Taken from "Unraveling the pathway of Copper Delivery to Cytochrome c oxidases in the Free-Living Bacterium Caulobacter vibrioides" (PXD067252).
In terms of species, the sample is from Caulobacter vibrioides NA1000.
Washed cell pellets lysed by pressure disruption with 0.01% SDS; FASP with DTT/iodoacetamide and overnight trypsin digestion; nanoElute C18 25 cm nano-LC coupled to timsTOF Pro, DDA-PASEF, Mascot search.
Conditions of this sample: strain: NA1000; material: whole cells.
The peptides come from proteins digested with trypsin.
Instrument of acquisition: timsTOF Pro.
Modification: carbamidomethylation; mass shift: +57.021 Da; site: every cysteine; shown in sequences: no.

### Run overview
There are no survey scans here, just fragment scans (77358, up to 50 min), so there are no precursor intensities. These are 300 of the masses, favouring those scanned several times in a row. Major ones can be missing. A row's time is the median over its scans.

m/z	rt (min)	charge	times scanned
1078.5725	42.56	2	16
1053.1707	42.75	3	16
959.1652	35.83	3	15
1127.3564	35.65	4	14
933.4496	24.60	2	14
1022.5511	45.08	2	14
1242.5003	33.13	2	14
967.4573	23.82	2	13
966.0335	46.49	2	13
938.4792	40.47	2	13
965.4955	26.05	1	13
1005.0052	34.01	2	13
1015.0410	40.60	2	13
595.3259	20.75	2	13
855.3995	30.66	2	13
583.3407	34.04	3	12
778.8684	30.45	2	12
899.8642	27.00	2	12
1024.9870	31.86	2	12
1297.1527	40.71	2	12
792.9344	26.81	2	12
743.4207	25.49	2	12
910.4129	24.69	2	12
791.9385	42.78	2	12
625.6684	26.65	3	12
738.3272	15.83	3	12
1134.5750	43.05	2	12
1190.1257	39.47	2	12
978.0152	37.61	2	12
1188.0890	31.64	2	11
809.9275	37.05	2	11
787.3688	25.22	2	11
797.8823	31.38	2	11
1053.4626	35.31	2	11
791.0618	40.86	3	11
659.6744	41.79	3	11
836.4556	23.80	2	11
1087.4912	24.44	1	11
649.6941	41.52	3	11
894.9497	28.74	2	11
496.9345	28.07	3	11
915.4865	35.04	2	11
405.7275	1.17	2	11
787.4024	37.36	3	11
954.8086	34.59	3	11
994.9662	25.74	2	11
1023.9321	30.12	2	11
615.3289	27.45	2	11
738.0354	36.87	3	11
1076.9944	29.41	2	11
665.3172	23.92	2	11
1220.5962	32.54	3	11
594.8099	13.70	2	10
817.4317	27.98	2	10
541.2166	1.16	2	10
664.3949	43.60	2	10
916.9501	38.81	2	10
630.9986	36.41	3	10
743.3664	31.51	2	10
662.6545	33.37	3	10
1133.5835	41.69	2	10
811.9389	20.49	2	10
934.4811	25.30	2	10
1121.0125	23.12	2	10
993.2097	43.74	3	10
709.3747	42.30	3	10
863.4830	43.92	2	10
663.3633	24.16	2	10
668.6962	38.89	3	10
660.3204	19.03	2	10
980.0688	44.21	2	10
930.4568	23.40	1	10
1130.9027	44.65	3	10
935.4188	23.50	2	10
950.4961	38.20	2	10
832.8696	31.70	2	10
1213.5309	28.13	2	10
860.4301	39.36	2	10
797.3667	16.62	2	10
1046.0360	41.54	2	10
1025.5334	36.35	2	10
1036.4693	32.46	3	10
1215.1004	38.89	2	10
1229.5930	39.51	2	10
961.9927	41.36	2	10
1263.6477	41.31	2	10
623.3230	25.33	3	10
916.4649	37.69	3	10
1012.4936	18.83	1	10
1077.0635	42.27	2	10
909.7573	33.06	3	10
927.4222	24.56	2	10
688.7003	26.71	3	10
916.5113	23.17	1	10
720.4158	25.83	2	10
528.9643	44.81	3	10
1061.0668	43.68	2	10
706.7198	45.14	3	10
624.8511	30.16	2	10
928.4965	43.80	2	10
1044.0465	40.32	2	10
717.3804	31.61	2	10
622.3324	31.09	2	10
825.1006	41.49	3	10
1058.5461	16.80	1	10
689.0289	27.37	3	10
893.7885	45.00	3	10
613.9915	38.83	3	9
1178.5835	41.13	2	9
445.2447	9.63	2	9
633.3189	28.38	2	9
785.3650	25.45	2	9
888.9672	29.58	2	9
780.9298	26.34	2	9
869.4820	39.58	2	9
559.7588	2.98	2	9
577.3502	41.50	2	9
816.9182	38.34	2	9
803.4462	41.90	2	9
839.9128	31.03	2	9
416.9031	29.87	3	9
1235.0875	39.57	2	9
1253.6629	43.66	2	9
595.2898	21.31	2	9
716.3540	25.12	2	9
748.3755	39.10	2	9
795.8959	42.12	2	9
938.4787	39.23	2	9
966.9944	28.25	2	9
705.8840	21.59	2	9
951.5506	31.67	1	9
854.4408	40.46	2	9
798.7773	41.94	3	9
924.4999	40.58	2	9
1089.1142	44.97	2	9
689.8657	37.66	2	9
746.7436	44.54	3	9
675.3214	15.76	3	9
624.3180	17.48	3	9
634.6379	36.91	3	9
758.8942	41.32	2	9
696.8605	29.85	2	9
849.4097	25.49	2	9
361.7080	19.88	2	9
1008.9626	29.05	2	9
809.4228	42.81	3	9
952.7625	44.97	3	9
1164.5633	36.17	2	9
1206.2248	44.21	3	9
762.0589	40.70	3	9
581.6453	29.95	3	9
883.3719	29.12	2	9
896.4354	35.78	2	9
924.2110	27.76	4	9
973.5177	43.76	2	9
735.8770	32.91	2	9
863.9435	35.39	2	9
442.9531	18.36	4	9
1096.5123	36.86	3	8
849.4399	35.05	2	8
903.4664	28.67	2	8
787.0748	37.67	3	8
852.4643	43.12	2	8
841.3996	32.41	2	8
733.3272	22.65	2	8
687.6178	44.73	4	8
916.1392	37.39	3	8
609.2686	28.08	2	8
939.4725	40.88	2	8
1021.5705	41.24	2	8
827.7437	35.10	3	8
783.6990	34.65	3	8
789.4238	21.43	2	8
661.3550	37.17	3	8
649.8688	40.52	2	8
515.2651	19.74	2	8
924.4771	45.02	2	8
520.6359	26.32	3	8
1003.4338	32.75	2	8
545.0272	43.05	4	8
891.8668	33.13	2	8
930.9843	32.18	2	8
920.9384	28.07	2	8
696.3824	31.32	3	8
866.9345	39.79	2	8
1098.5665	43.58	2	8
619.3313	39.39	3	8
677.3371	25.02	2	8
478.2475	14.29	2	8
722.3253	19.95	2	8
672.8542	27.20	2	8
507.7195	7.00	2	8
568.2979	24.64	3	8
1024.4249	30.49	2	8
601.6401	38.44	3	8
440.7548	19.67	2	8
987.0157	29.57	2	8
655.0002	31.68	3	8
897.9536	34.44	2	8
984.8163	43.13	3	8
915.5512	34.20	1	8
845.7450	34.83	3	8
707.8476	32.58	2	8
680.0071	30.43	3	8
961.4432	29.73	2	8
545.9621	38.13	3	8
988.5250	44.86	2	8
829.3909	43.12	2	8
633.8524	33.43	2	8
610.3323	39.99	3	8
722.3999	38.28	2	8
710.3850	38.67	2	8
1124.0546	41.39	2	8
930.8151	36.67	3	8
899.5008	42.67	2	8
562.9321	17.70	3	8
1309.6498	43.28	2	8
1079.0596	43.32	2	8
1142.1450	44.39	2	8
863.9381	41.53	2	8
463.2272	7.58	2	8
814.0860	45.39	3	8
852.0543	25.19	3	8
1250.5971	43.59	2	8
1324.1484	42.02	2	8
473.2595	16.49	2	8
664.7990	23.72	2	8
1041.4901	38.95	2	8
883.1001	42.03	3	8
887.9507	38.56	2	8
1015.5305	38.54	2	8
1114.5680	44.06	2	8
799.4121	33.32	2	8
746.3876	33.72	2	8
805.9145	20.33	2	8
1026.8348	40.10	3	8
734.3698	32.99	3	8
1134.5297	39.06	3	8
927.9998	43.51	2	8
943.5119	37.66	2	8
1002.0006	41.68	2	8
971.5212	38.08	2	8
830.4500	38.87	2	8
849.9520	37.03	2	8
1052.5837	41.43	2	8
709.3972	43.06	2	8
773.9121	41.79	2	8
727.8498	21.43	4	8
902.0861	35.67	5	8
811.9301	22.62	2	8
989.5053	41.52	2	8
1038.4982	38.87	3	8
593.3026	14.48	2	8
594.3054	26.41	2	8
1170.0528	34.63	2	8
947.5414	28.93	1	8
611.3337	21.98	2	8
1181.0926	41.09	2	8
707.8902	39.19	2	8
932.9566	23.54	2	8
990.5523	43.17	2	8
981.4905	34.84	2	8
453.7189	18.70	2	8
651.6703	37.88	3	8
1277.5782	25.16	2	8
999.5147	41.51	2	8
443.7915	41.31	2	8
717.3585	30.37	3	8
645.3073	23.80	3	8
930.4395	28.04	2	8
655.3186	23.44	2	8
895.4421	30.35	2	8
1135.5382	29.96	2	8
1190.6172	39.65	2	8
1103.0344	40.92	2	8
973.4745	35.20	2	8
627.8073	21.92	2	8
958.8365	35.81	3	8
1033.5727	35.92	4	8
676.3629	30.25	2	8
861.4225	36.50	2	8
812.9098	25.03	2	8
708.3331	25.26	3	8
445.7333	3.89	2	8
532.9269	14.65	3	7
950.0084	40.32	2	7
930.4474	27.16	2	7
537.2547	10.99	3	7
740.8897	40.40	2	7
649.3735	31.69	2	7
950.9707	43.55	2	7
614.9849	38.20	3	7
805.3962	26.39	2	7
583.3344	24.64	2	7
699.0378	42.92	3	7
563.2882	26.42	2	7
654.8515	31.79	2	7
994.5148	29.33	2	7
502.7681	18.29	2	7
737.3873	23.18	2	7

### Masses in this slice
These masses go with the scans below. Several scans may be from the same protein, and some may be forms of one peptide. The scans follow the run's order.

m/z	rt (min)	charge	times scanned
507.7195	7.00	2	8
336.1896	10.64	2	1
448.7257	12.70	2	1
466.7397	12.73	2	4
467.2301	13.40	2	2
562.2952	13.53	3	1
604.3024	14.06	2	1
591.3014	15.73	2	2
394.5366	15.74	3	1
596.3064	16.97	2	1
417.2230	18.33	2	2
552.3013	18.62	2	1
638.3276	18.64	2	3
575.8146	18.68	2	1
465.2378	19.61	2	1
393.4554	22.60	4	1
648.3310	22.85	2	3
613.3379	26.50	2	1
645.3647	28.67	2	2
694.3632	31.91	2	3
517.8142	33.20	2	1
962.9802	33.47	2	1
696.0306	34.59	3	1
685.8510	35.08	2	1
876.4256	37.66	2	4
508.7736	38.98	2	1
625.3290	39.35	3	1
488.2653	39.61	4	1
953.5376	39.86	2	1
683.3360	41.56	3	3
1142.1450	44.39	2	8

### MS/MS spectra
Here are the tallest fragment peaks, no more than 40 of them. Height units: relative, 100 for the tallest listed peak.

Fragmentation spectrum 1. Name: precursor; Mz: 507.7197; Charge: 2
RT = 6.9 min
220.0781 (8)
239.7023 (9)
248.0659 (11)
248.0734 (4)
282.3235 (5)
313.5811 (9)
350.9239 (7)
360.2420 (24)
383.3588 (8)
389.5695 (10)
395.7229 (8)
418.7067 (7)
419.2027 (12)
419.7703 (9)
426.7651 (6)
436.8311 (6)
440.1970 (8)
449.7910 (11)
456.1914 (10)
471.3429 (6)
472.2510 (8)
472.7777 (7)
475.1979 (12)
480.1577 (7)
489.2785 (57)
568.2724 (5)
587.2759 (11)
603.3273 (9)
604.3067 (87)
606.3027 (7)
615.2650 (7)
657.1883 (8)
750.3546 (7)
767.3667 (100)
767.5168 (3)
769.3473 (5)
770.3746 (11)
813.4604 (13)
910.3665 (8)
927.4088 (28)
Best match: SCYDEGKR
Match confidence: high
Source protein: dTDP-glucose 4,6-dehydratase (CCNA_01204, A0A0H3C7D3)
Identified fragments:
- y3, 360.2420
- y4, 489.2785
- y5, 604.3067
- y6, 767.3667
- y7, 927.4088
- b2, 248.0734
- y4-NH3, 472.2510
- y5-NH3, 587.2759
- y6-NH3, 750.3546
- y7-NH3, 910.3665
- a2, 220.0781

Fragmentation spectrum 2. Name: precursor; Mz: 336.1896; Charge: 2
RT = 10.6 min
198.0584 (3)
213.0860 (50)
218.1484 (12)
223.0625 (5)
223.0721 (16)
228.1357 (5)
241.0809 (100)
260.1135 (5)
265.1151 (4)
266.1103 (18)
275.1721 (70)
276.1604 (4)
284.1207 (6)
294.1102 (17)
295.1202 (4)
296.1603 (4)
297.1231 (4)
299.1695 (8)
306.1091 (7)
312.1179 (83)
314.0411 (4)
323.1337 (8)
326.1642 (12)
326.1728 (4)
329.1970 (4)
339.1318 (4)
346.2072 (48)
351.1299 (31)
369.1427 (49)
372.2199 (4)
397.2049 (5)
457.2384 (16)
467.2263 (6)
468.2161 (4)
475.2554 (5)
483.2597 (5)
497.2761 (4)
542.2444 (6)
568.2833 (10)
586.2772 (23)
Best match: LT[-18.0106]EAGAK
Match confidence: medium
Alternatives: LTE[-18.0106]AGAK (very low)
Same sequence; the site is what is uncertain.
Source protein: Large ribosomal subunit protein bL12 (rplL, B8GZW2)
Identified fragments for the leading candidate:
- y2, 218.1484
- y3, 275.1721
- y4, 346.2072
- y5, 475.2554
- b3, 326.1728
- b4, 397.2049
- y5-H2O, 457.2384

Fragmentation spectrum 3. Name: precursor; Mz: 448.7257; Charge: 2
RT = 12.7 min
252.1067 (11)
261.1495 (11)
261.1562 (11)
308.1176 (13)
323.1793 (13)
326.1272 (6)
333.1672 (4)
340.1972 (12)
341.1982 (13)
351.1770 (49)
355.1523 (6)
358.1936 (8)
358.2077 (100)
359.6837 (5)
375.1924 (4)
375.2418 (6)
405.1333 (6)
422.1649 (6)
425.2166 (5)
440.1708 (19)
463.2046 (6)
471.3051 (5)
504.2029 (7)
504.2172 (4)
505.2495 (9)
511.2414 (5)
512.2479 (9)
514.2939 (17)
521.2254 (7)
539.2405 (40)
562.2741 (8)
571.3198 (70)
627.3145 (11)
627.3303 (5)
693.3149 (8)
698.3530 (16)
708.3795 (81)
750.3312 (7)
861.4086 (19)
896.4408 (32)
Best match: unknown

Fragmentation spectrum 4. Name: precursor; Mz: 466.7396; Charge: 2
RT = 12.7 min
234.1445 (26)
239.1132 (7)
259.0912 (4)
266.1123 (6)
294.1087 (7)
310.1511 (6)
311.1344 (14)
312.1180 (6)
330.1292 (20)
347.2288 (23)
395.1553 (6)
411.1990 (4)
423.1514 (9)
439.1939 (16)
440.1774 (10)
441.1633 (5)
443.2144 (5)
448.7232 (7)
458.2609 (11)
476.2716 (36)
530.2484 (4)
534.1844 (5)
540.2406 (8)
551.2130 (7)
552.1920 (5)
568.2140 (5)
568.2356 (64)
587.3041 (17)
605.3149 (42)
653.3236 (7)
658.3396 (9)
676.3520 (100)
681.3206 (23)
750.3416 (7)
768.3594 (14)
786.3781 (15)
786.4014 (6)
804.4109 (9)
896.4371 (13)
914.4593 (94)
Best match: QQAEEISK
Match confidence: high
Source protein: Large ribosomal subunit protein bL12 (rplL, B8GZW2)
Identified fragments:
- y2, 234.1445
- y3, 347.2288
- y4, 476.2716
- y5, 605.3149
- y6, 676.3520
- y7, 804.4109
- y4-H2O, 458.2609
- y5-H2O, 587.3041
- y6-H2O, 658.3396
- y7-H2O, 786.4014
- b2-H2O, 239.1132
- b3-H2O, 310.1511
- b3-NH3, 311.1344
- b4-H2O, 439.1939
- b4-NH3, 440.1774
- b5-H2O, 568.2356
- b6-H2O, 681.3206
- b7-H2O, 768.3594
- EE internal, 259.0912
- AEE-H2O internal, 312.1180
- AEE internal, 330.1292
- AEEI internal, 443.2144

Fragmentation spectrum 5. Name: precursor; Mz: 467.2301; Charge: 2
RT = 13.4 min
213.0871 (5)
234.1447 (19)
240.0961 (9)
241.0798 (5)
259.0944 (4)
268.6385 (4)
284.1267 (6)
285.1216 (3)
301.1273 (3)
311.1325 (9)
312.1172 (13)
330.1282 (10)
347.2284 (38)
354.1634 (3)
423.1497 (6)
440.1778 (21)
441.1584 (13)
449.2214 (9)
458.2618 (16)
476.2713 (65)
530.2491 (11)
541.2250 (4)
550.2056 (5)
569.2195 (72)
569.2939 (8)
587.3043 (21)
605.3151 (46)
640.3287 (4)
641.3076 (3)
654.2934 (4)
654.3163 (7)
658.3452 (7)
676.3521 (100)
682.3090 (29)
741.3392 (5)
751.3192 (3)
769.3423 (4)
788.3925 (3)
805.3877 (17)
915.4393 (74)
Against scan 4, this peptide measures about 0.98 Da heavier. Shared peaks include that scan's y2, y3, y4, y5 and y6. Moved by the same mass: scan 4's y7 to 805.3877.
Best match: QQ[+0.9840]AEEISK
Match confidence: fairly high
Source protein: Large ribosomal subunit protein bL12 (rplL, B8GZW2)
Identified fragments:
- y2, 234.1447
- y3, 347.2284
- y4, 476.2713
- y5, 605.3151
- y6, 676.3521
- y7, 805.3877
- y4-H2O, 458.2618
- y5-H2O, 587.3043
- y6-H2O, 658.3452
- b2-H2O, 240.0961
- b2-NH3, 241.0798
- b3-H2O, 311.1325
- b3-NH3, 312.1172
- b4-H2O, 440.1778
- b4-NH3, 441.1584
- b5-H2O, 569.2195
- b6-H2O, 682.3090
- b7-H2O, 769.3423
- EE internal, 259.0944
- Q[+0.9840]AE internal, 330.1282

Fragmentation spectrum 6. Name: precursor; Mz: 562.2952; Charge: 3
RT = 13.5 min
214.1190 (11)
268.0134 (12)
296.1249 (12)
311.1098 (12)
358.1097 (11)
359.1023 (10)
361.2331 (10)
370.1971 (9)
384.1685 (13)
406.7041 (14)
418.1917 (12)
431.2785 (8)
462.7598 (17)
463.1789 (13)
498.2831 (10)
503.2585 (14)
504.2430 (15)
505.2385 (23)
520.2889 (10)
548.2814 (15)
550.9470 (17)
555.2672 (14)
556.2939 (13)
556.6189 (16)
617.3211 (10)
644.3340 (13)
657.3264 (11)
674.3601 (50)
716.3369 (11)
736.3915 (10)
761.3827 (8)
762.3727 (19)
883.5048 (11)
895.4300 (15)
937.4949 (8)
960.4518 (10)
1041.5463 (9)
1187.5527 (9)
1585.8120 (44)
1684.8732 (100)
Best match: VNQRPSELSGGEKQR
Match confidence: fairly high
Source protein: ABC transporter ATP-binding protein (CCNA_02173, A0A0H3C9Q6)
Identified fragments:
- y3, 431.2785
- y6, 674.3601
- y7, 761.3827
- y13++, 736.3915
- y14, 1585.8120
- b2, 214.1190
- b4, 498.2831
- y6-NH3, 657.3264
- parent-H2O+++, 556.2939
- parent-NH3+++, 556.6189
- parent, 1684.8732

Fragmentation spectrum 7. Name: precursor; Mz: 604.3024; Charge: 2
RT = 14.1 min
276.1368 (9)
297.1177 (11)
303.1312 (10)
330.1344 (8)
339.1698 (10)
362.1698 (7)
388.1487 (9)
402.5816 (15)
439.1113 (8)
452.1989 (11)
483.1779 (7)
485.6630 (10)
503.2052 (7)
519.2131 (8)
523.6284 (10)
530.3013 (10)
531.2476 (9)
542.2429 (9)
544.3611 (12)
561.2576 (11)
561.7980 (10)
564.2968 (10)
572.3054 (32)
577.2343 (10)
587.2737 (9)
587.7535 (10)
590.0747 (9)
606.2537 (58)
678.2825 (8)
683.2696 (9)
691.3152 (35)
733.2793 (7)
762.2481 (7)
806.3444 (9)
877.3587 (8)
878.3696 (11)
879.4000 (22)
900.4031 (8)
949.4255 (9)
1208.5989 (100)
Best match: KM[+15.9949]DGETGAAAIK
Match confidence: fairly high
Source protein: Uncharacterized protein (CCNA_01125, A0A0H3C8Q0)
Identified fragments:
- b2, 276.1368
- b5, 577.2343
- b6, 678.2825
- b8, 806.3444
- b9, 877.3587
- b11++, 531.2476
- parent-CH4SO++, 572.3054

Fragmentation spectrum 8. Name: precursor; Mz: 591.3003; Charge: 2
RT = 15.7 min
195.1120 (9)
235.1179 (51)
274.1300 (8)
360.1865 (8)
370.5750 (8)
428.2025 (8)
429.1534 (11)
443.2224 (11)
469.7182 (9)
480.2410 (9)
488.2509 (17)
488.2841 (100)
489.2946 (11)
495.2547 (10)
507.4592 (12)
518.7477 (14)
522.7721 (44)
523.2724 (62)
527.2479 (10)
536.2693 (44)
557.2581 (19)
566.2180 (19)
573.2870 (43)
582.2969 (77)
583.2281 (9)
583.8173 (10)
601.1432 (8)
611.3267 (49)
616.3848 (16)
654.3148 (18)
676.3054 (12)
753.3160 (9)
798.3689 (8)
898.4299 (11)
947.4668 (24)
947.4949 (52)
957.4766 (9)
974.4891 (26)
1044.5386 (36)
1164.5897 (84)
Best match: HPTDDKPPFK
Match confidence: fairly high
Source protein: Uncharacterized protein (CCNA_03789, A0A0H3CG11)
Identified fragments:
- y4, 488.2841
- y5, 616.3848
- y8, 947.4949
- y9, 1044.5386
- y9++, 522.7721
- b2, 235.1179
- b5, 566.2180
- b6-H2O, 676.3054
- parent-H2O++, 582.2969
- PP internal, 195.1120
- PTDDK internal, 557.2581
- PTDDKP internal, 654.3148

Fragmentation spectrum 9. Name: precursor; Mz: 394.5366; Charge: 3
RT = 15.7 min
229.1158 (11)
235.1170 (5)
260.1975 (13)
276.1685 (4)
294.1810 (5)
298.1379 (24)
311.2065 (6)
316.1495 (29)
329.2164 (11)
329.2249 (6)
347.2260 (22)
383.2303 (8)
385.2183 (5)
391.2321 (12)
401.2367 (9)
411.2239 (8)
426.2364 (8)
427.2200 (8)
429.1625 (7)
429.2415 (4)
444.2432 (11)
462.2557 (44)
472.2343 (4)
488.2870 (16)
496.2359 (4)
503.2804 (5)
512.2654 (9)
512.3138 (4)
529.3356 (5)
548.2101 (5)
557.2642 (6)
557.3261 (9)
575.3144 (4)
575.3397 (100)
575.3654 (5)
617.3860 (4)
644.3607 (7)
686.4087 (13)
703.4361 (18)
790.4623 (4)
Best match: HPTDDKPPFK
Match confidence: fairly high
Source protein: Uncharacterized protein (CCNA_03789, A0A0H3CG11)
Identified fragments:
- y2, 294.1810
- y3, 391.2321
- y4, 488.2870
- b2, 235.1170
- y2-H2O, 276.1685
- b5-H2O, 548.2101

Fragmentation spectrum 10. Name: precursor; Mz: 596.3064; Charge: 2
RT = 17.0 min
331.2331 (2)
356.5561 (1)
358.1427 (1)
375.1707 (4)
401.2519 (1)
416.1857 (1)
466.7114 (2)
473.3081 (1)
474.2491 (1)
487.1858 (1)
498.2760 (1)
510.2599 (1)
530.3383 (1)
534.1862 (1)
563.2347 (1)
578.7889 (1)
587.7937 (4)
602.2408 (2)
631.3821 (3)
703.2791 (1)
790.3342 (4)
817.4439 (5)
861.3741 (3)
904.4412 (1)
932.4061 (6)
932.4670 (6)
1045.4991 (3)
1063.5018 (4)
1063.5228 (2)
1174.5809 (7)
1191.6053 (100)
Best match: KMDGETGAAAIK
Match confidence: high
Source protein: Uncharacterized protein (CCNA_01125, A0A0H3C8Q0)
Identified fragments:
- y3, 331.2331
- y5, 473.3081
- y6, 530.3383
- y7, 631.3821
- y9, 817.4439
- y10, 932.4670
- y11, 1063.5018
- b3, 375.1707
- b8, 790.3342
- b9, 861.3741
- b10, 932.4061
- b10++, 466.7114
- b11, 1045.4991
- b3-NH3, 358.1427
- parent-NH3++, 587.7937
- parent, 1191.6053

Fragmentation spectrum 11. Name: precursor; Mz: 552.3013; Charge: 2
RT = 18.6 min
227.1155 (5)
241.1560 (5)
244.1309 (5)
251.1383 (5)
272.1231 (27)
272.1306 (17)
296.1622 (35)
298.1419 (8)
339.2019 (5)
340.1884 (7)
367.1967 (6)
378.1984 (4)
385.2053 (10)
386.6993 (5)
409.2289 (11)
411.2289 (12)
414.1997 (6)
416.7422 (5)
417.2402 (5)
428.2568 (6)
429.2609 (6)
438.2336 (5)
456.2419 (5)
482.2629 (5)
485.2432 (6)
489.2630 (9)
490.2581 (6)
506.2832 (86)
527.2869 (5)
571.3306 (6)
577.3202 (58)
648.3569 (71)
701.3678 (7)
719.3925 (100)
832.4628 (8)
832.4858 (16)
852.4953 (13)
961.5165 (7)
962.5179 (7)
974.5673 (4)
Best match: AAELAAAPPHR
Match confidence: high
Source protein: Membrane-bound aldehyde dehydrogenase, large subunit (CCNA_02352, A0A0H3CA84)
Identified fragments:
- y3, 409.2289
- y4, 506.2832
- y5, 577.3202
- y6, 648.3569
- y7, 719.3925
- y8, 832.4858
- y8++, 416.7422
- y9, 961.5165
- b3, 272.1231
- b4, 385.2053
- b5, 456.2419
- b6, 527.2869
- y4-NH3, 489.2630
- b4-H2O, 367.1967
- b5-H2O, 438.2336
- a3, 244.1309
- y9 M+1, 962.5179

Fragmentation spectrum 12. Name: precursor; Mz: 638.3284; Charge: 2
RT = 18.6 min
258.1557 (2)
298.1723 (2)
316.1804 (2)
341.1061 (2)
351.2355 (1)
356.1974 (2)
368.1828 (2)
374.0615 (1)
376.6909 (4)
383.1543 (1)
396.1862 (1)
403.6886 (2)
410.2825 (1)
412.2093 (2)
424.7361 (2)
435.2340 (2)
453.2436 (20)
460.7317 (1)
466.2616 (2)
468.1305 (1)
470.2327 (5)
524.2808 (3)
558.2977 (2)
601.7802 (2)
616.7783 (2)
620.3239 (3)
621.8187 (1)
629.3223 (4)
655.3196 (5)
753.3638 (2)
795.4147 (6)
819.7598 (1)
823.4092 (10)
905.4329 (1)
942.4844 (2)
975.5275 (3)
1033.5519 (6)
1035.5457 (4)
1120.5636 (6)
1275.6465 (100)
Best match: RTPDANPAPLSH
Match confidence: high
Source protein: ABC transporter ATP-binding protein (CCNA_02173, A0A0H3C9Q6)
Identified fragments:
- y3, 356.1974
- y4, 453.2436
- y5, 524.2808
- b2, 258.1557
- b4, 470.2327
- b6, 655.3196
- b7++, 376.6909
- b8, 823.4092
- b8++, 412.2093
- b9++, 460.7317
- b10, 1033.5519
- b11, 1120.5636
- y4-H2O, 435.2340
- b8-NH3++, 403.6886
- a8, 795.4147
- parent-H2O++, 629.3223
- parent, 1275.6465

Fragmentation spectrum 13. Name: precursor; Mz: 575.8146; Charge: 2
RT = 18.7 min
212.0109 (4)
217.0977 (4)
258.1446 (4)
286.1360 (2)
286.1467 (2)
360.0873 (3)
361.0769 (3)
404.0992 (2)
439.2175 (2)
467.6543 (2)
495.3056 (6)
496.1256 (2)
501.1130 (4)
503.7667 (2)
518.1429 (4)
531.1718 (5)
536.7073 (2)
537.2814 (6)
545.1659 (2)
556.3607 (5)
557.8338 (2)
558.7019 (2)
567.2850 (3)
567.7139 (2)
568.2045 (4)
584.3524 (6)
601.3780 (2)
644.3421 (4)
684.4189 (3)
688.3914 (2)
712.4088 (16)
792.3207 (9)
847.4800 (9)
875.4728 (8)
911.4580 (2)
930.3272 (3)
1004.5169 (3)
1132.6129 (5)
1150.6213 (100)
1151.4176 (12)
Best match: RLGVSAQYEK
Match confidence: fairly high
Source protein: Uncharacterized protein CC_0911 (CC_0911, P33976)
Identified fragments:
- y3, 439.2175
- b6, 584.3524
- b7, 712.4088
- b8, 875.4728
- b9, 1004.5169
- y2-H2O, 258.1446
- b5-H2O, 495.3056
- a6, 556.3607
- a7, 684.4189
- a8, 847.4800
- parent, 1150.6213

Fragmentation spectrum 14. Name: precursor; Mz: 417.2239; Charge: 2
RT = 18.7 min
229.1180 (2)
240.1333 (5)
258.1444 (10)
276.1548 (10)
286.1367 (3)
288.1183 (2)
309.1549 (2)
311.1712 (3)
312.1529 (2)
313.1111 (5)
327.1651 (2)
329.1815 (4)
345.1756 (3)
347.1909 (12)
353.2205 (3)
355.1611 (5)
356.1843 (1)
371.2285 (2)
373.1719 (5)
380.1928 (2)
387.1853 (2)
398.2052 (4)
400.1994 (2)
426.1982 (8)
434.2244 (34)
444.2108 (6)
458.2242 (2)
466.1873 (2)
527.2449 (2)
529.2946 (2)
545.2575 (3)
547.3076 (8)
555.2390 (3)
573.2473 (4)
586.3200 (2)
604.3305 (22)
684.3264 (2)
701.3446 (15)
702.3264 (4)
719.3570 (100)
Best match: TVAGASAEK
Match confidence: fairly high
Alternatives: EKADELK isolated at M+1 (very low)
The fragments do not clearly separate these candidates.
Source protein: a variant or close relative of AcrB-family cation/multidrug efflux pump (CCNA_02809, A0A0H3CBK5)
Identified fragments for the leading candidate:
- y2, 276.1548
- y3, 347.1909
- y4, 434.2244
- b4, 329.1815
- y2-H2O, 258.1444
- y6-NH3, 545.2575
- b4-H2O, 311.1712
- SAE internal, 288.1183

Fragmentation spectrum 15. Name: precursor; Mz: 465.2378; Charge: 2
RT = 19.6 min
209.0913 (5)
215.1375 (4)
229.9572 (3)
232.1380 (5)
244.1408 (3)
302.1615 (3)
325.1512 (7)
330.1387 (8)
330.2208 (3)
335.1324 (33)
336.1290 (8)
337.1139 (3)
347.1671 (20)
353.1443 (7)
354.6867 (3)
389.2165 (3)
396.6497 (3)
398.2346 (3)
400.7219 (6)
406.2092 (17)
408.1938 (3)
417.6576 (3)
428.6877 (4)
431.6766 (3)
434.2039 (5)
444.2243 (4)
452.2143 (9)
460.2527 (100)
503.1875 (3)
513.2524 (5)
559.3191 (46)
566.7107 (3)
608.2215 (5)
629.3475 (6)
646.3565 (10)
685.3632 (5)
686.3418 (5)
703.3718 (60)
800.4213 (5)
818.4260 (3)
Best match: EPGSVIDGR
Match confidence: high
Source protein: Cytidylate kinase (cmk, B8H6A7)
Identified fragments:
- y2, 232.1380
- y3, 347.1671
- y4, 460.2527
- y5, 559.3191
- y6, 646.3565
- y7, 703.3718
- y8, 800.4213
- y8++, 400.7219
- y3-NH3, 330.1387
- y7-H2O, 685.3632
- y7-NH3, 686.3418
- b2-H2O, 209.0913
- b4-H2O, 353.1443
- b5-H2O, 452.2143

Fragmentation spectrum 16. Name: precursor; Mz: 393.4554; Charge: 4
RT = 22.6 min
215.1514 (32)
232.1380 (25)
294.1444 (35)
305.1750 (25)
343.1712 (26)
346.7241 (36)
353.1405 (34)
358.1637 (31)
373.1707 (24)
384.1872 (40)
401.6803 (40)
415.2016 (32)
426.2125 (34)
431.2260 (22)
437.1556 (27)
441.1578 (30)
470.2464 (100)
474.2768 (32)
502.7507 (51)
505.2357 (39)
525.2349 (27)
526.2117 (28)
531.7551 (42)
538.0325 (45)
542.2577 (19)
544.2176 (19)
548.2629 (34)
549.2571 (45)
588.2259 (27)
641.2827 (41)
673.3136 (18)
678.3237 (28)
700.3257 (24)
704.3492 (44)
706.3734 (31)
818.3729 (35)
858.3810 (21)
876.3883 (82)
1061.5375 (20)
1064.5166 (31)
Best match: LLGEPGKGDSFHTGR
Match confidence: fairly high
Source protein: Membrane-bound aldehyde dehydrogenase, large subunit (CCNA_02352, A0A0H3CA84)
Identified fragments:
- y2, 232.1380
- y4, 470.2464
- y6, 704.3492
- y8, 876.3883
- y9++, 502.7507
- y7-NH3++, 401.6803
- y8-H2O, 858.3810
- PGKGDS internal, 542.2577

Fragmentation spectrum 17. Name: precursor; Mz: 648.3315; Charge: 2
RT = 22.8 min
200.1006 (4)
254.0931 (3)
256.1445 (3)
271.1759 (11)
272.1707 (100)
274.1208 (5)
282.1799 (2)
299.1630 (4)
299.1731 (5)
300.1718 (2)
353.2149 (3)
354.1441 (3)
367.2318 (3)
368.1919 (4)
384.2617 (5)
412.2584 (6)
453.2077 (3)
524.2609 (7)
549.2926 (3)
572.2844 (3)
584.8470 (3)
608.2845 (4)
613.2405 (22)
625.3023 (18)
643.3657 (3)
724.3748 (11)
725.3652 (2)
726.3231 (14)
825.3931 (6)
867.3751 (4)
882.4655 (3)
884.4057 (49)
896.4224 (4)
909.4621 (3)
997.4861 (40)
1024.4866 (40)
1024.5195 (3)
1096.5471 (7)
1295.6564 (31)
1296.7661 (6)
Best match: GAAVICVTHDPR
Match confidence: high
Source protein: ABC transporter ATP-binding protein (CCNA_02173, A0A0H3C9Q6)
Identified fragments:
- y2, 272.1707
- y4, 524.2609
- y5, 625.3023
- y6, 724.3748
- y7, 884.4057
- y8, 997.4861
- y9, 1096.5471
- b3, 200.1006
- b4, 299.1731
- b5, 412.2584
- b6, 572.2844
- b9, 909.4621
- b10, 1024.4866
- y5-NH3, 608.2845
- y7-NH3, 867.3751
- a4, 271.1759
- a5, 384.2617
- parent, 1295.6564
- IC internal, 274.1208
- VTHD internal, 453.2077

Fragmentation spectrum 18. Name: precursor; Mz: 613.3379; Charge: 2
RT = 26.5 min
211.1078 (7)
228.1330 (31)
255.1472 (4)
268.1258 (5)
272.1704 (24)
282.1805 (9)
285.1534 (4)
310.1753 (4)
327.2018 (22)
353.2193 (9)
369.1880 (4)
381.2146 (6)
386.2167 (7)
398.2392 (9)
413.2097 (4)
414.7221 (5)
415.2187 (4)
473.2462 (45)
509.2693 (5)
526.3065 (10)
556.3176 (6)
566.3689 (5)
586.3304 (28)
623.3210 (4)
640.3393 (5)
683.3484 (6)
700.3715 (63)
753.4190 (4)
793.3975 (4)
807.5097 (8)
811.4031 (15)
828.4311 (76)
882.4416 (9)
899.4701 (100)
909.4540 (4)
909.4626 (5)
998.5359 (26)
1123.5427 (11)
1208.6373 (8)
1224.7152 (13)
Best match: LNVAQNLSNPR
Match confidence: high
Source protein: dTDP-glucose 4,6-dehydratase (CCNA_01204, A0A0H3C7D3)
Identified fragments:
- y2, 272.1704
- y3, 386.2167
- y4, 473.2462
- y5, 586.3304
- y6, 700.3715
- y7, 828.4311
- y7++, 414.7221
- y8, 899.4701
- y9, 998.5359
- b2, 228.1330
- b3, 327.2018
- b4, 398.2392
- b6, 640.3393
- b7, 753.4190
- y2-NH3, 255.1472
- y3-NH3, 369.1880
- y5-NH3++, 285.1534
- y6-NH3, 683.3484
- y7-NH3, 811.4031
- y8-NH3, 882.4416
- b2-NH3, 211.1078
- b3-NH3, 310.1753
- b4-NH3, 381.2146
- b5-NH3, 509.2693
- b6-NH3, 623.3210

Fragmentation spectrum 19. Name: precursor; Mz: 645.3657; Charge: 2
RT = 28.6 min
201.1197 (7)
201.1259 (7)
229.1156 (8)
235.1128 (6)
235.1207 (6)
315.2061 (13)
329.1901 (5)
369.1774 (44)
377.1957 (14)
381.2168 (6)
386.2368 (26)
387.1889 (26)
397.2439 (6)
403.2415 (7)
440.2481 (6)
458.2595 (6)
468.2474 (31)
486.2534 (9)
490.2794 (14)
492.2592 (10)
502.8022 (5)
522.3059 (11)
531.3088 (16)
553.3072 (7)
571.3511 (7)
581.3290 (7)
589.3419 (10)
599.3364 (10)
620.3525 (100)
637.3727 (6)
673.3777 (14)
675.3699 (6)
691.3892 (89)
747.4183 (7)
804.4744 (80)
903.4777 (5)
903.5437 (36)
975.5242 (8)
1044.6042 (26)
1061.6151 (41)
Best match: DIGTVIAPHAPAK
Match confidence: high
Source protein: Cytidylate kinase (cmk, B8H6A7)
Identified fragments:
- y3, 315.2061
- y4, 386.2368
- y6, 620.3525
- y7, 691.3892
- y8, 804.4744
- y9, 903.5437
- y10++, 502.8022
- y11, 1061.6151
- y11++, 531.3088
- b2, 229.1156
- b4, 387.1889
- b5, 486.2534
- b6, 599.3364
- b10, 975.5242
- y11-NH3, 1044.6042
- y11-H2O++, 522.3059
- b4-H2O, 369.1774
- b5-H2O, 468.2474
- b6-H2O, 581.3290
- a2, 201.1259
- a5, 458.2595
- PH internal, 235.1207
- APHA internal, 377.1957

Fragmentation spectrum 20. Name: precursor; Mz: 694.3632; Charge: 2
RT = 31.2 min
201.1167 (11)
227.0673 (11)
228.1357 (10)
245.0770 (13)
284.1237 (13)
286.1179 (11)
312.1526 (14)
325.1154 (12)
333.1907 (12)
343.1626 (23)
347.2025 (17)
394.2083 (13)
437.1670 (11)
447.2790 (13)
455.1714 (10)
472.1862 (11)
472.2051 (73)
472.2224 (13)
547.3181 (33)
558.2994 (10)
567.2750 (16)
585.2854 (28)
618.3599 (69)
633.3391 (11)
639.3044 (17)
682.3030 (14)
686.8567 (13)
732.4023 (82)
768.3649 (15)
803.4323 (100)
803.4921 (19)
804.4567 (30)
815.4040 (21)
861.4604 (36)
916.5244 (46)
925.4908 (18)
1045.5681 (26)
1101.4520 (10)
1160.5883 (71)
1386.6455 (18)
Best match: NIDEIANATVATR
Match confidence: high
Source protein: AcrB-family cation/multidrug efflux pump (CCNA_02809, A0A0H3CBK5)
Identified fragments:
- y3, 347.2025
- y5, 547.3181
- y6, 618.3599
- y7, 732.4023
- y8, 803.4323
- y9, 916.5244
- y10, 1045.5681
- y11, 1160.5883
- b2, 228.1357
- b3, 343.1626
- b4, 472.2051
- b5, 585.2854
- b4-NH3, 455.1714
- b5-H2O, 567.2750
- b6-NH3, 639.3044
- DE-H2O internal, 227.0673
- DE internal, 245.0770

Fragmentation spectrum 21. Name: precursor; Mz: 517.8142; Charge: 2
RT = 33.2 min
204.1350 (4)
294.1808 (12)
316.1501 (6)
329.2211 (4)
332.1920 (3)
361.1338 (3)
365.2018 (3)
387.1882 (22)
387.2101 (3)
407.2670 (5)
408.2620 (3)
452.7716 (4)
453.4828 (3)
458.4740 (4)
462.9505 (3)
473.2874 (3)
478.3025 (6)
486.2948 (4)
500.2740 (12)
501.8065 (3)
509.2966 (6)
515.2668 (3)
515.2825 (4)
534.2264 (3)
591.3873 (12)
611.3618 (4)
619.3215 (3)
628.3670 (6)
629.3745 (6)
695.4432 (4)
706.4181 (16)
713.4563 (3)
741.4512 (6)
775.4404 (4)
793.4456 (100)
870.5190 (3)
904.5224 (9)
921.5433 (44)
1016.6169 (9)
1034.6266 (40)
Best match: LKSDLALFK
Match confidence: high
Source protein: Dihydrofolate reductase (CCNA_02210, A0A0H3C9U0)
Identified fragments:
- y2, 294.1808
- y3, 407.2670
- y4, 478.3025
- y5, 591.3873
- y6, 706.4181
- y7, 793.4456
- y8, 921.5433
- b3, 329.2211
- b6, 628.3670
- b7, 741.4512
- y7-H2O, 775.4404
- y8-NH3, 904.5224
- a7, 713.4563
- parent, 1034.6266
- SDL internal, 316.1501
- SDLA internal, 387.1882

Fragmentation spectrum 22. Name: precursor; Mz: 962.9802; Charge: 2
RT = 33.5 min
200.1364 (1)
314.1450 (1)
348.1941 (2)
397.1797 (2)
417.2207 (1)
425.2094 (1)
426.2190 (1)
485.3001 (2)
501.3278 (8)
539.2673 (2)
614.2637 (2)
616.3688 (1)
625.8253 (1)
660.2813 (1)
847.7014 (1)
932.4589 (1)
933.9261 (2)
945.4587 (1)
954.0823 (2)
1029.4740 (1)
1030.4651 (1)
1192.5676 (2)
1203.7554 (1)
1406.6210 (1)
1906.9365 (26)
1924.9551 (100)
Best match: QVAGGSMATTLEYDGLRR
Match confidence: low
Source protein: Membrane-bound aldehyde dehydrogenase, large subunit (CCNA_02352, A0A0H3CA84), if the peptide is right
Identified fragments:
- y4, 501.3278
- b7-NH3, 614.2637
- b14-H2O, 1406.6210
- a2, 200.1364
- parent, 1924.9551

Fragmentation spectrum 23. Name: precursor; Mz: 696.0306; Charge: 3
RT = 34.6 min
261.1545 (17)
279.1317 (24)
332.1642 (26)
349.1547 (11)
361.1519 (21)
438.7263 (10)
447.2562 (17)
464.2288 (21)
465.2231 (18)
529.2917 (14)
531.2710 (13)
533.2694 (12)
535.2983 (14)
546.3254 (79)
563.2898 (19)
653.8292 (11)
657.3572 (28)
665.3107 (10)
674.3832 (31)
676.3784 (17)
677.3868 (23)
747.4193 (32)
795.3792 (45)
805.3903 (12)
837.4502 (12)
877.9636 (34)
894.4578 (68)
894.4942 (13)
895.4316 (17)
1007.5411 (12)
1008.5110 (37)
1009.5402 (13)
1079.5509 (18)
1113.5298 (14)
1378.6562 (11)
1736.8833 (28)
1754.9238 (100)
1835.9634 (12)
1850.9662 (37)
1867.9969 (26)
Best match: SMLPTHQVLANGYQVSVGGK
Match confidence: high
Source protein: Uncharacterized protein (CCNA_03789, A0A0H3CG11)
Identified fragments:
- y3, 261.1545
- y5, 447.2562
- y6, 546.3254
- y7, 674.3832
- y8, 837.4502
- y10, 1008.5110
- y11, 1079.5509
- y17, 1754.9238
- y17++, 877.9636
- y18, 1867.9969
- b3, 332.1642
- b7, 795.3792
- b8, 894.4578
- b9, 1007.5411
- y6-NH3, 529.2917
- y7-NH3, 657.3572
- y18-NH3, 1850.9662
- b8-H2O++, 438.7263
- b10-NH3++, 531.2710
- PTHQ internal, 464.2288
- PTHQV internal, 563.2898
- PTHQVL internal, 676.3784

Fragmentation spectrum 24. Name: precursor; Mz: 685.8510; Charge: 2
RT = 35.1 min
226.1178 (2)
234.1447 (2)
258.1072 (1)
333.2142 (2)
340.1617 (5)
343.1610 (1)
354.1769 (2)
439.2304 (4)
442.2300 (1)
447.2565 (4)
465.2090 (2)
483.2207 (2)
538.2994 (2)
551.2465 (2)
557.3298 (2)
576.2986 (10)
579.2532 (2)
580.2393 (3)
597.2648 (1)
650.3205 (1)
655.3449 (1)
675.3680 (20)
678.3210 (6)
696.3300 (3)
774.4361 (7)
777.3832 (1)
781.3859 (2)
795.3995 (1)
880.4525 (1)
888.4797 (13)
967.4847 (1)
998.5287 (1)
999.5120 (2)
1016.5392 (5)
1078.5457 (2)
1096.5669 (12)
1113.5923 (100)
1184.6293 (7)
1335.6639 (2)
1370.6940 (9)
Best match: EGAPQNVVENVSK
Match confidence: high
Source protein: Large ribosomal subunit protein bL12 (rplL, B8GZW2)
Identified fragments:
- y2, 234.1447
- y3, 333.2142
- y4, 447.2565
- y5, 576.2986
- y6, 675.3680
- y7, 774.4361
- y8, 888.4797
- y9, 1016.5392
- y10, 1113.5923
- y11, 1184.6293
- b3, 258.1072
- b5, 483.2207
- b6, 597.2648
- b7, 696.3300
- b8, 795.3995
- y9-H2O, 998.5287
- y9-NH3, 999.5120
- y10-NH3, 1096.5669
- b5-H2O, 465.2090
- b6-H2O, 579.2532
- b6-NH3, 580.2393
- b7-H2O, 678.3210
- b8-H2O, 777.3832
- parent, 1370.6940
- PQ internal, 226.1178
- PQN internal, 340.1617
- VEN internal, 343.1610
- GAPQ internal, 354.1769
- PQNV internal, 439.2304
- NVVE internal, 442.2300
- PQNVV internal, 538.2994

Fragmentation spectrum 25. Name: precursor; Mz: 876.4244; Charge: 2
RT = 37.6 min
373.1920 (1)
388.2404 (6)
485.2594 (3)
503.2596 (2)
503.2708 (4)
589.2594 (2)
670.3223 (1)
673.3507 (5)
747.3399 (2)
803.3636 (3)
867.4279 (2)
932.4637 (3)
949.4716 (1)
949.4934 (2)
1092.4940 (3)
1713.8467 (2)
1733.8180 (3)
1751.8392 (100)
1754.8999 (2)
Best match: unidentified

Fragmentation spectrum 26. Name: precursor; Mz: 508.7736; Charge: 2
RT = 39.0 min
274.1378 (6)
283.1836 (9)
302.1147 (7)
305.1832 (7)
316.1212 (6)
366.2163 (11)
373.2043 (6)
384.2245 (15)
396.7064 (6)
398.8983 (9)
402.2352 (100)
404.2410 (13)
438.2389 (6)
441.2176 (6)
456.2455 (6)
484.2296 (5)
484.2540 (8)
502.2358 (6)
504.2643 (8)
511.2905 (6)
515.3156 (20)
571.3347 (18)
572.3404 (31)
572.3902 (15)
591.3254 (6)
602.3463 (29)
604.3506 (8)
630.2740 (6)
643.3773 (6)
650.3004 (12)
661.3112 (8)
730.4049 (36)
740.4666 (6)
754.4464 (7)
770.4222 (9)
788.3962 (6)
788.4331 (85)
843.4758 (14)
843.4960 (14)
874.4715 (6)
Best match: DLWSLPTGK
Match confidence: high
Source protein: ABC transporter ATP-binding protein (CCNA_02173, A0A0H3C9Q6)
Identified fragments:
- y3, 305.1832
- y4, 402.2352
- y5, 515.3156
- y6, 602.3463
- y7, 788.4331
- b4, 502.2358
- y4-H2O, 384.2245
- y7-H2O, 770.4222
- WSLP internal, 484.2540

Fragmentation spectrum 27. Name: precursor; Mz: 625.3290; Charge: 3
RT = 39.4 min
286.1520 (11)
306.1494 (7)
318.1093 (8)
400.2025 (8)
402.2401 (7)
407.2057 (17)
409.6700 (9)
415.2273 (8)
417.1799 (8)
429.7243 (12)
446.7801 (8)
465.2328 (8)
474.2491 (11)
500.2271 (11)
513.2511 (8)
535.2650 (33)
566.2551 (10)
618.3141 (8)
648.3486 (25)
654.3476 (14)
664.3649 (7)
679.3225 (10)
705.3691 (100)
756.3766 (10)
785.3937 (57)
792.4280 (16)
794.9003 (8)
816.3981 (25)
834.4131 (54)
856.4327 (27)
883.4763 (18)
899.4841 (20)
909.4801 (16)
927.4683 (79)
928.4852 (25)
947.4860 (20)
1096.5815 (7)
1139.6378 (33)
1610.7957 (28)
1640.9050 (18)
Best match: MSVRPVDAALEGLQTMR
Match confidence: high
Source protein: Conserved transmembrane protein (CCNA_02678, A0A0H3CB75)
Identified fragments:
- y3, 407.2057
- y4, 535.2650
- y5, 648.3486
- y6, 705.3691
- y7, 834.4131
- y8, 947.4860
- b4, 474.2491
- b5++, 286.1520
- b7, 785.3937
- b8, 856.4327
- b9, 927.4683
- y7-H2O, 816.3981

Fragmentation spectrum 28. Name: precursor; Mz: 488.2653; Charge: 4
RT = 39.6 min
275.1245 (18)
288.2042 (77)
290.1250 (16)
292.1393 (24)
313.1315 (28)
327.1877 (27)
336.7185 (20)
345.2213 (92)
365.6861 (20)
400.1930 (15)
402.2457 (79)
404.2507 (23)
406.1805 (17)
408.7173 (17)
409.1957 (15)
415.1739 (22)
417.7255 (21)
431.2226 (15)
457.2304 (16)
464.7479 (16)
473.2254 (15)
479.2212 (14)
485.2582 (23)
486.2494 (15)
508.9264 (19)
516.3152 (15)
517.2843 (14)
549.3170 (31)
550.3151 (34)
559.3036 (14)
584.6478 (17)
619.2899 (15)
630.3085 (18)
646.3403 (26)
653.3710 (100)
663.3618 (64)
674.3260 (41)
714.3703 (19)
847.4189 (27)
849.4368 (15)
Best match: LSLLGPHAFSHHHIDIR
Match confidence: fairly high
Source protein: Conserved transmembrane protein (CCNA_02678, A0A0H3CB75)
Identified fragments:
- y2, 288.2042
- y4, 516.3152
- y5, 653.3710
- y5++, 327.1877
- y11+++, 457.2304
- GPH internal, 292.1393

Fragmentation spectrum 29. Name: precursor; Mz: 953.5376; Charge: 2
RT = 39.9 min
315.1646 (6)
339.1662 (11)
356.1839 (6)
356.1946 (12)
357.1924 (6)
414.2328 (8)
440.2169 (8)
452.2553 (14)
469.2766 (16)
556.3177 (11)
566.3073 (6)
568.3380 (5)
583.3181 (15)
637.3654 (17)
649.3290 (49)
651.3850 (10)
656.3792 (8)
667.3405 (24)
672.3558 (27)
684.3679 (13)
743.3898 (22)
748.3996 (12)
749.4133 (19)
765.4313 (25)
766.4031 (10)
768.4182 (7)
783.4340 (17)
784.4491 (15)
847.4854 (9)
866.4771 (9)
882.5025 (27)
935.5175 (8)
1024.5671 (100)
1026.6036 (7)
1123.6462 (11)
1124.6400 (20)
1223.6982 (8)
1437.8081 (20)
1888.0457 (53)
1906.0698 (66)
Best match: QVQINTVVPALAPAEVEK
Match confidence: fairly high
Source protein: AcrB-family cation/multidrug efflux pump (CCNA_02809, A0A0H3CBK5)
Identified fragments:
- y6, 672.3558
- y7, 743.3898
- y10, 1024.5671
- y11, 1123.6462
- y14, 1437.8081
- b3, 356.1946
- b4, 469.2766
- b5, 583.3181
- b6, 684.3679
- b7, 783.4340
- b8, 882.5025
- b3-NH3, 339.1662
- b4-NH3, 452.2553
- b6-NH3, 667.3405
- b7-H2O, 765.4313
- b7-NH3, 766.4031
- parent, 1906.0698
- NTV internal, 315.1646
- NTVV internal, 414.2328

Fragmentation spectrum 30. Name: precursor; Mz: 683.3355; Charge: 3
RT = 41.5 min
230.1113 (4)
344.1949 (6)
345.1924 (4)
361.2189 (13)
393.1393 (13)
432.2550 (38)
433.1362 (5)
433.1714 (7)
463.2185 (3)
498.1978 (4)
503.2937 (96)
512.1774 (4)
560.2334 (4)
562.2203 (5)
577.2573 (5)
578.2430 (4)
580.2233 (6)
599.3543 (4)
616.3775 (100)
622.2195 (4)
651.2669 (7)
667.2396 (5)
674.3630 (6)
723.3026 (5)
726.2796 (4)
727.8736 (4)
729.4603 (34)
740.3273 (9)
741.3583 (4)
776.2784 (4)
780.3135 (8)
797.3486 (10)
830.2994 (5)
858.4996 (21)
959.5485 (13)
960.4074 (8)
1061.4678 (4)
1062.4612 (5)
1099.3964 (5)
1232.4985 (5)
Best match: AIYDNYGYETEILAASVR
Match confidence: high
Source protein: Probable transaldolase (tal, B8H6D3)
Identified fragments:
- y3, 361.2189
- y4, 432.2550
- y5, 503.2937
- y6, 616.3775
- y7, 729.4603
- y8, 858.4996
- y9, 959.5485
- b4, 463.2185
- b5, 577.2573
- b6, 740.3273
- b7, 797.3486
- b8, 960.4074
- y3-NH3, 344.1949
- y6-NH3, 599.3543
- b5-NH3, 560.2334
- b6-NH3, 723.3026
- b7-NH3, 780.3135
- AAS internal, 230.1113
- YDN internal, 393.1393
- NYGY internal, 498.1978

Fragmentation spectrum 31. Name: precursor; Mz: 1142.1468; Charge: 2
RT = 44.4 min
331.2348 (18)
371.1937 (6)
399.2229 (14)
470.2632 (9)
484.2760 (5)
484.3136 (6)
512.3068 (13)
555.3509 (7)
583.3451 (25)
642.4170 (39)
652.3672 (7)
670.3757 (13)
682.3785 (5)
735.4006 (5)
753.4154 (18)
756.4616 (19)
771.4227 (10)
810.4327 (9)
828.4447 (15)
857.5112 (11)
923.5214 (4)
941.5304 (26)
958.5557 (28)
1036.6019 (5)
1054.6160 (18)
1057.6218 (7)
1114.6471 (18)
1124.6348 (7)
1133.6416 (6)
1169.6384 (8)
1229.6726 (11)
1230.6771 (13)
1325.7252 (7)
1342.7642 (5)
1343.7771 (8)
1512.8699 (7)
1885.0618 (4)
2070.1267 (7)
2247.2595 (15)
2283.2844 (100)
Best match: VIADLASTGLIDGVTTNPTLIAK
Match confidence: high
Source protein: Probable transaldolase (tal, B8H6D3)
Identified fragments:
- y3, 331.2348
- y6, 642.4170
- y7, 756.4616
- y8, 857.5112
- y9, 958.5557
- y10, 1057.6218
- y11, 1114.6471
- y12, 1229.6726
- y13, 1342.7642
- y15, 1512.8699
- y19, 1885.0618
- b4, 399.2229
- b5, 512.3068
- b6, 583.3451
- b7, 670.3757
- b8, 771.4227
- b9, 828.4447
- b10, 941.5304
- b11, 1054.6160
- b12, 1169.6384
- b14, 1325.7252
- b7-H2O, 652.3672
- b8-H2O, 753.4154
- b9-H2O, 810.4327
- b10-H2O, 923.5214
- b11-H2O, 1036.6019
- a5, 484.3136
- a6, 555.3509
- parent, 2283.2844
- ADLA internal, 371.1937
- y12 M+1, 1230.6771

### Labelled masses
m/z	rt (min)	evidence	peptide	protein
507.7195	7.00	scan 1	SCYDEGKR	dTDP-glucose 4,6-dehydratase (A0A0H3C7D3)
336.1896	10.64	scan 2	LT[-18.0106]EAGAK (site uncertain)	rplL
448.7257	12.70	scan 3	no label	-
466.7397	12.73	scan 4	QQAEEISK	rplL
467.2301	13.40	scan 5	QQ[+0.9840]AEEISK	rplL
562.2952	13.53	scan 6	VNQRPSELSGGEKQR	ABC transporter ATP-binding protein (A0A0H3C9Q6)
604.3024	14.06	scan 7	KM[+15.9949]DGETGAAAIK	Uncharacterized protein (A0A0H3C8Q0)
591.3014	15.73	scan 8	HPTDDKPPFK	Uncharacterized protein (A0A0H3CG11)
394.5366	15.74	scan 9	HPTDDKPPFK	Uncharacterized protein (A0A0H3CG11)
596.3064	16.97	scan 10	KMDGETGAAAIK	Uncharacterized protein (A0A0H3C8Q0)
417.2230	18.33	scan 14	TVAGASAEK	a variant or close relative of AcrB-family cation/multidrug efflux pump (A0A0H3CBK5)
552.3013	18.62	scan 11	AAELAAAPPHR	Membrane-bound aldehyde dehydrogenase, large subunit (A0A0H3CA84)
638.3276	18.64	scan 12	RTPDANPAPLSH	ABC transporter ATP-binding protein (A0A0H3C9Q6)
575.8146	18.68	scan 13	RLGVSAQYEK	CC_0911
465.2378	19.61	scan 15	EPGSVIDGR	cmk
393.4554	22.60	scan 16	LLGEPGKGDSFHTGR	Membrane-bound aldehyde dehydrogenase, large subunit (A0A0H3CA84)
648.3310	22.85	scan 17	GAAVICVTHDPR	ABC transporter ATP-binding protein (A0A0H3C9Q6)
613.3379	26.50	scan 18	LNVAQNLSNPR	dTDP-glucose 4,6-dehydratase (A0A0H3C7D3)
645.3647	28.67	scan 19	DIGTVIAPHAPAK	cmk
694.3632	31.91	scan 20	NIDEIANATVATR	AcrB-family cation/multidrug efflux pump (A0A0H3CBK5)
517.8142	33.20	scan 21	LKSDLALFK	Dihydrofolate reductase (A0A0H3C9U0)
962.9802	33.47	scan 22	QVAGGSMATTLEYDGLRR (uncertain)	Membrane-bound aldehyde dehydrogenase, large subunit (A0A0H3CA84), if the peptide is right
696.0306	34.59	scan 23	SMLPTHQVLANGYQVSVGGK	Uncharacterized protein (A0A0H3CG11)
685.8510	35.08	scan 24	EGAPQNVVENVSK	rplL
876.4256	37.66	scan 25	no label	-
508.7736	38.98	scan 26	DLWSLPTGK	ABC transporter ATP-binding protein (A0A0H3C9Q6)
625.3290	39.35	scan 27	MSVRPVDAALEGLQTMR	Conserved transmembrane protein (A0A0H3CB75)
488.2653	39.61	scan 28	LSLLGPHAFSHHHIDIR	Conserved transmembrane protein (A0A0H3CB75)
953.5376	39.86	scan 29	QVQINTVVPALAPAEVEK	AcrB-family cation/multidrug efflux pump (A0A0H3CBK5)
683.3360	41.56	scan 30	AIYDNYGYETEILAASVR	tal
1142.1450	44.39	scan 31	VIADLASTGLIDGVTTNPTLIAK	tal

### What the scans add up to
- Scans 1 and 18: 2 peptides of dTDP-glucose 4,6-dehydratase (CCNA_01204, A0A0H3C7D3). These scans cover residues 42-52 and 144-151 of its 315 residues.
- Scans 2, 4, 5 and 24: 3 peptides of Large ribosomal subunit protein bL12 (rplL, B8GZW2). These scans cover residues 95-115 and 117-123 of its 127 residues.
- Scans 6, 12, 17 and 26: 4 peptides of ABC transporter ATP-binding protein (CCNA_02173, A0A0H3C9Q6). These scans cover residues 81-89, 148-162, 205-216 and 238-249 of its 249 residues.
- Scans 8, 9 and 23: 2 peptides of Uncharacterized protein (CCNA_03789, A0A0H3CG11). These scans cover residues 25-44 and 76-85 of its 127 residues.
- Scans 11 and 16: 2 peptides of Membrane-bound aldehyde dehydrogenase, large subunit (CCNA_02352, A0A0H3CA84). These scans cover residues 304-314 and 546-560 of its 724 residues. Scan 22 may belong here too.
- Scans 14, 20 and 29: 3 peptides of AcrB-family cation/multidrug efflux pump (CCNA_02809, A0A0H3CBK5) or of its close relatives.
- Scans 15 and 19: 2 peptides of Cytidylate kinase (cmk, B8H6A7). These scans cover residues 107-128 of its 213 residues.
- Scans 27 and 28: 2 peptides of Conserved transmembrane protein (CCNA_02678, A0A0H3CB75). These scans cover residues 1-17 and 174-190 of its 294 residues.
- Scans 30 and 31: 2 peptides of Probable transaldolase (tal, B8H6D3). These scans cover residues 12-34 and 149-166 of its 217 residues.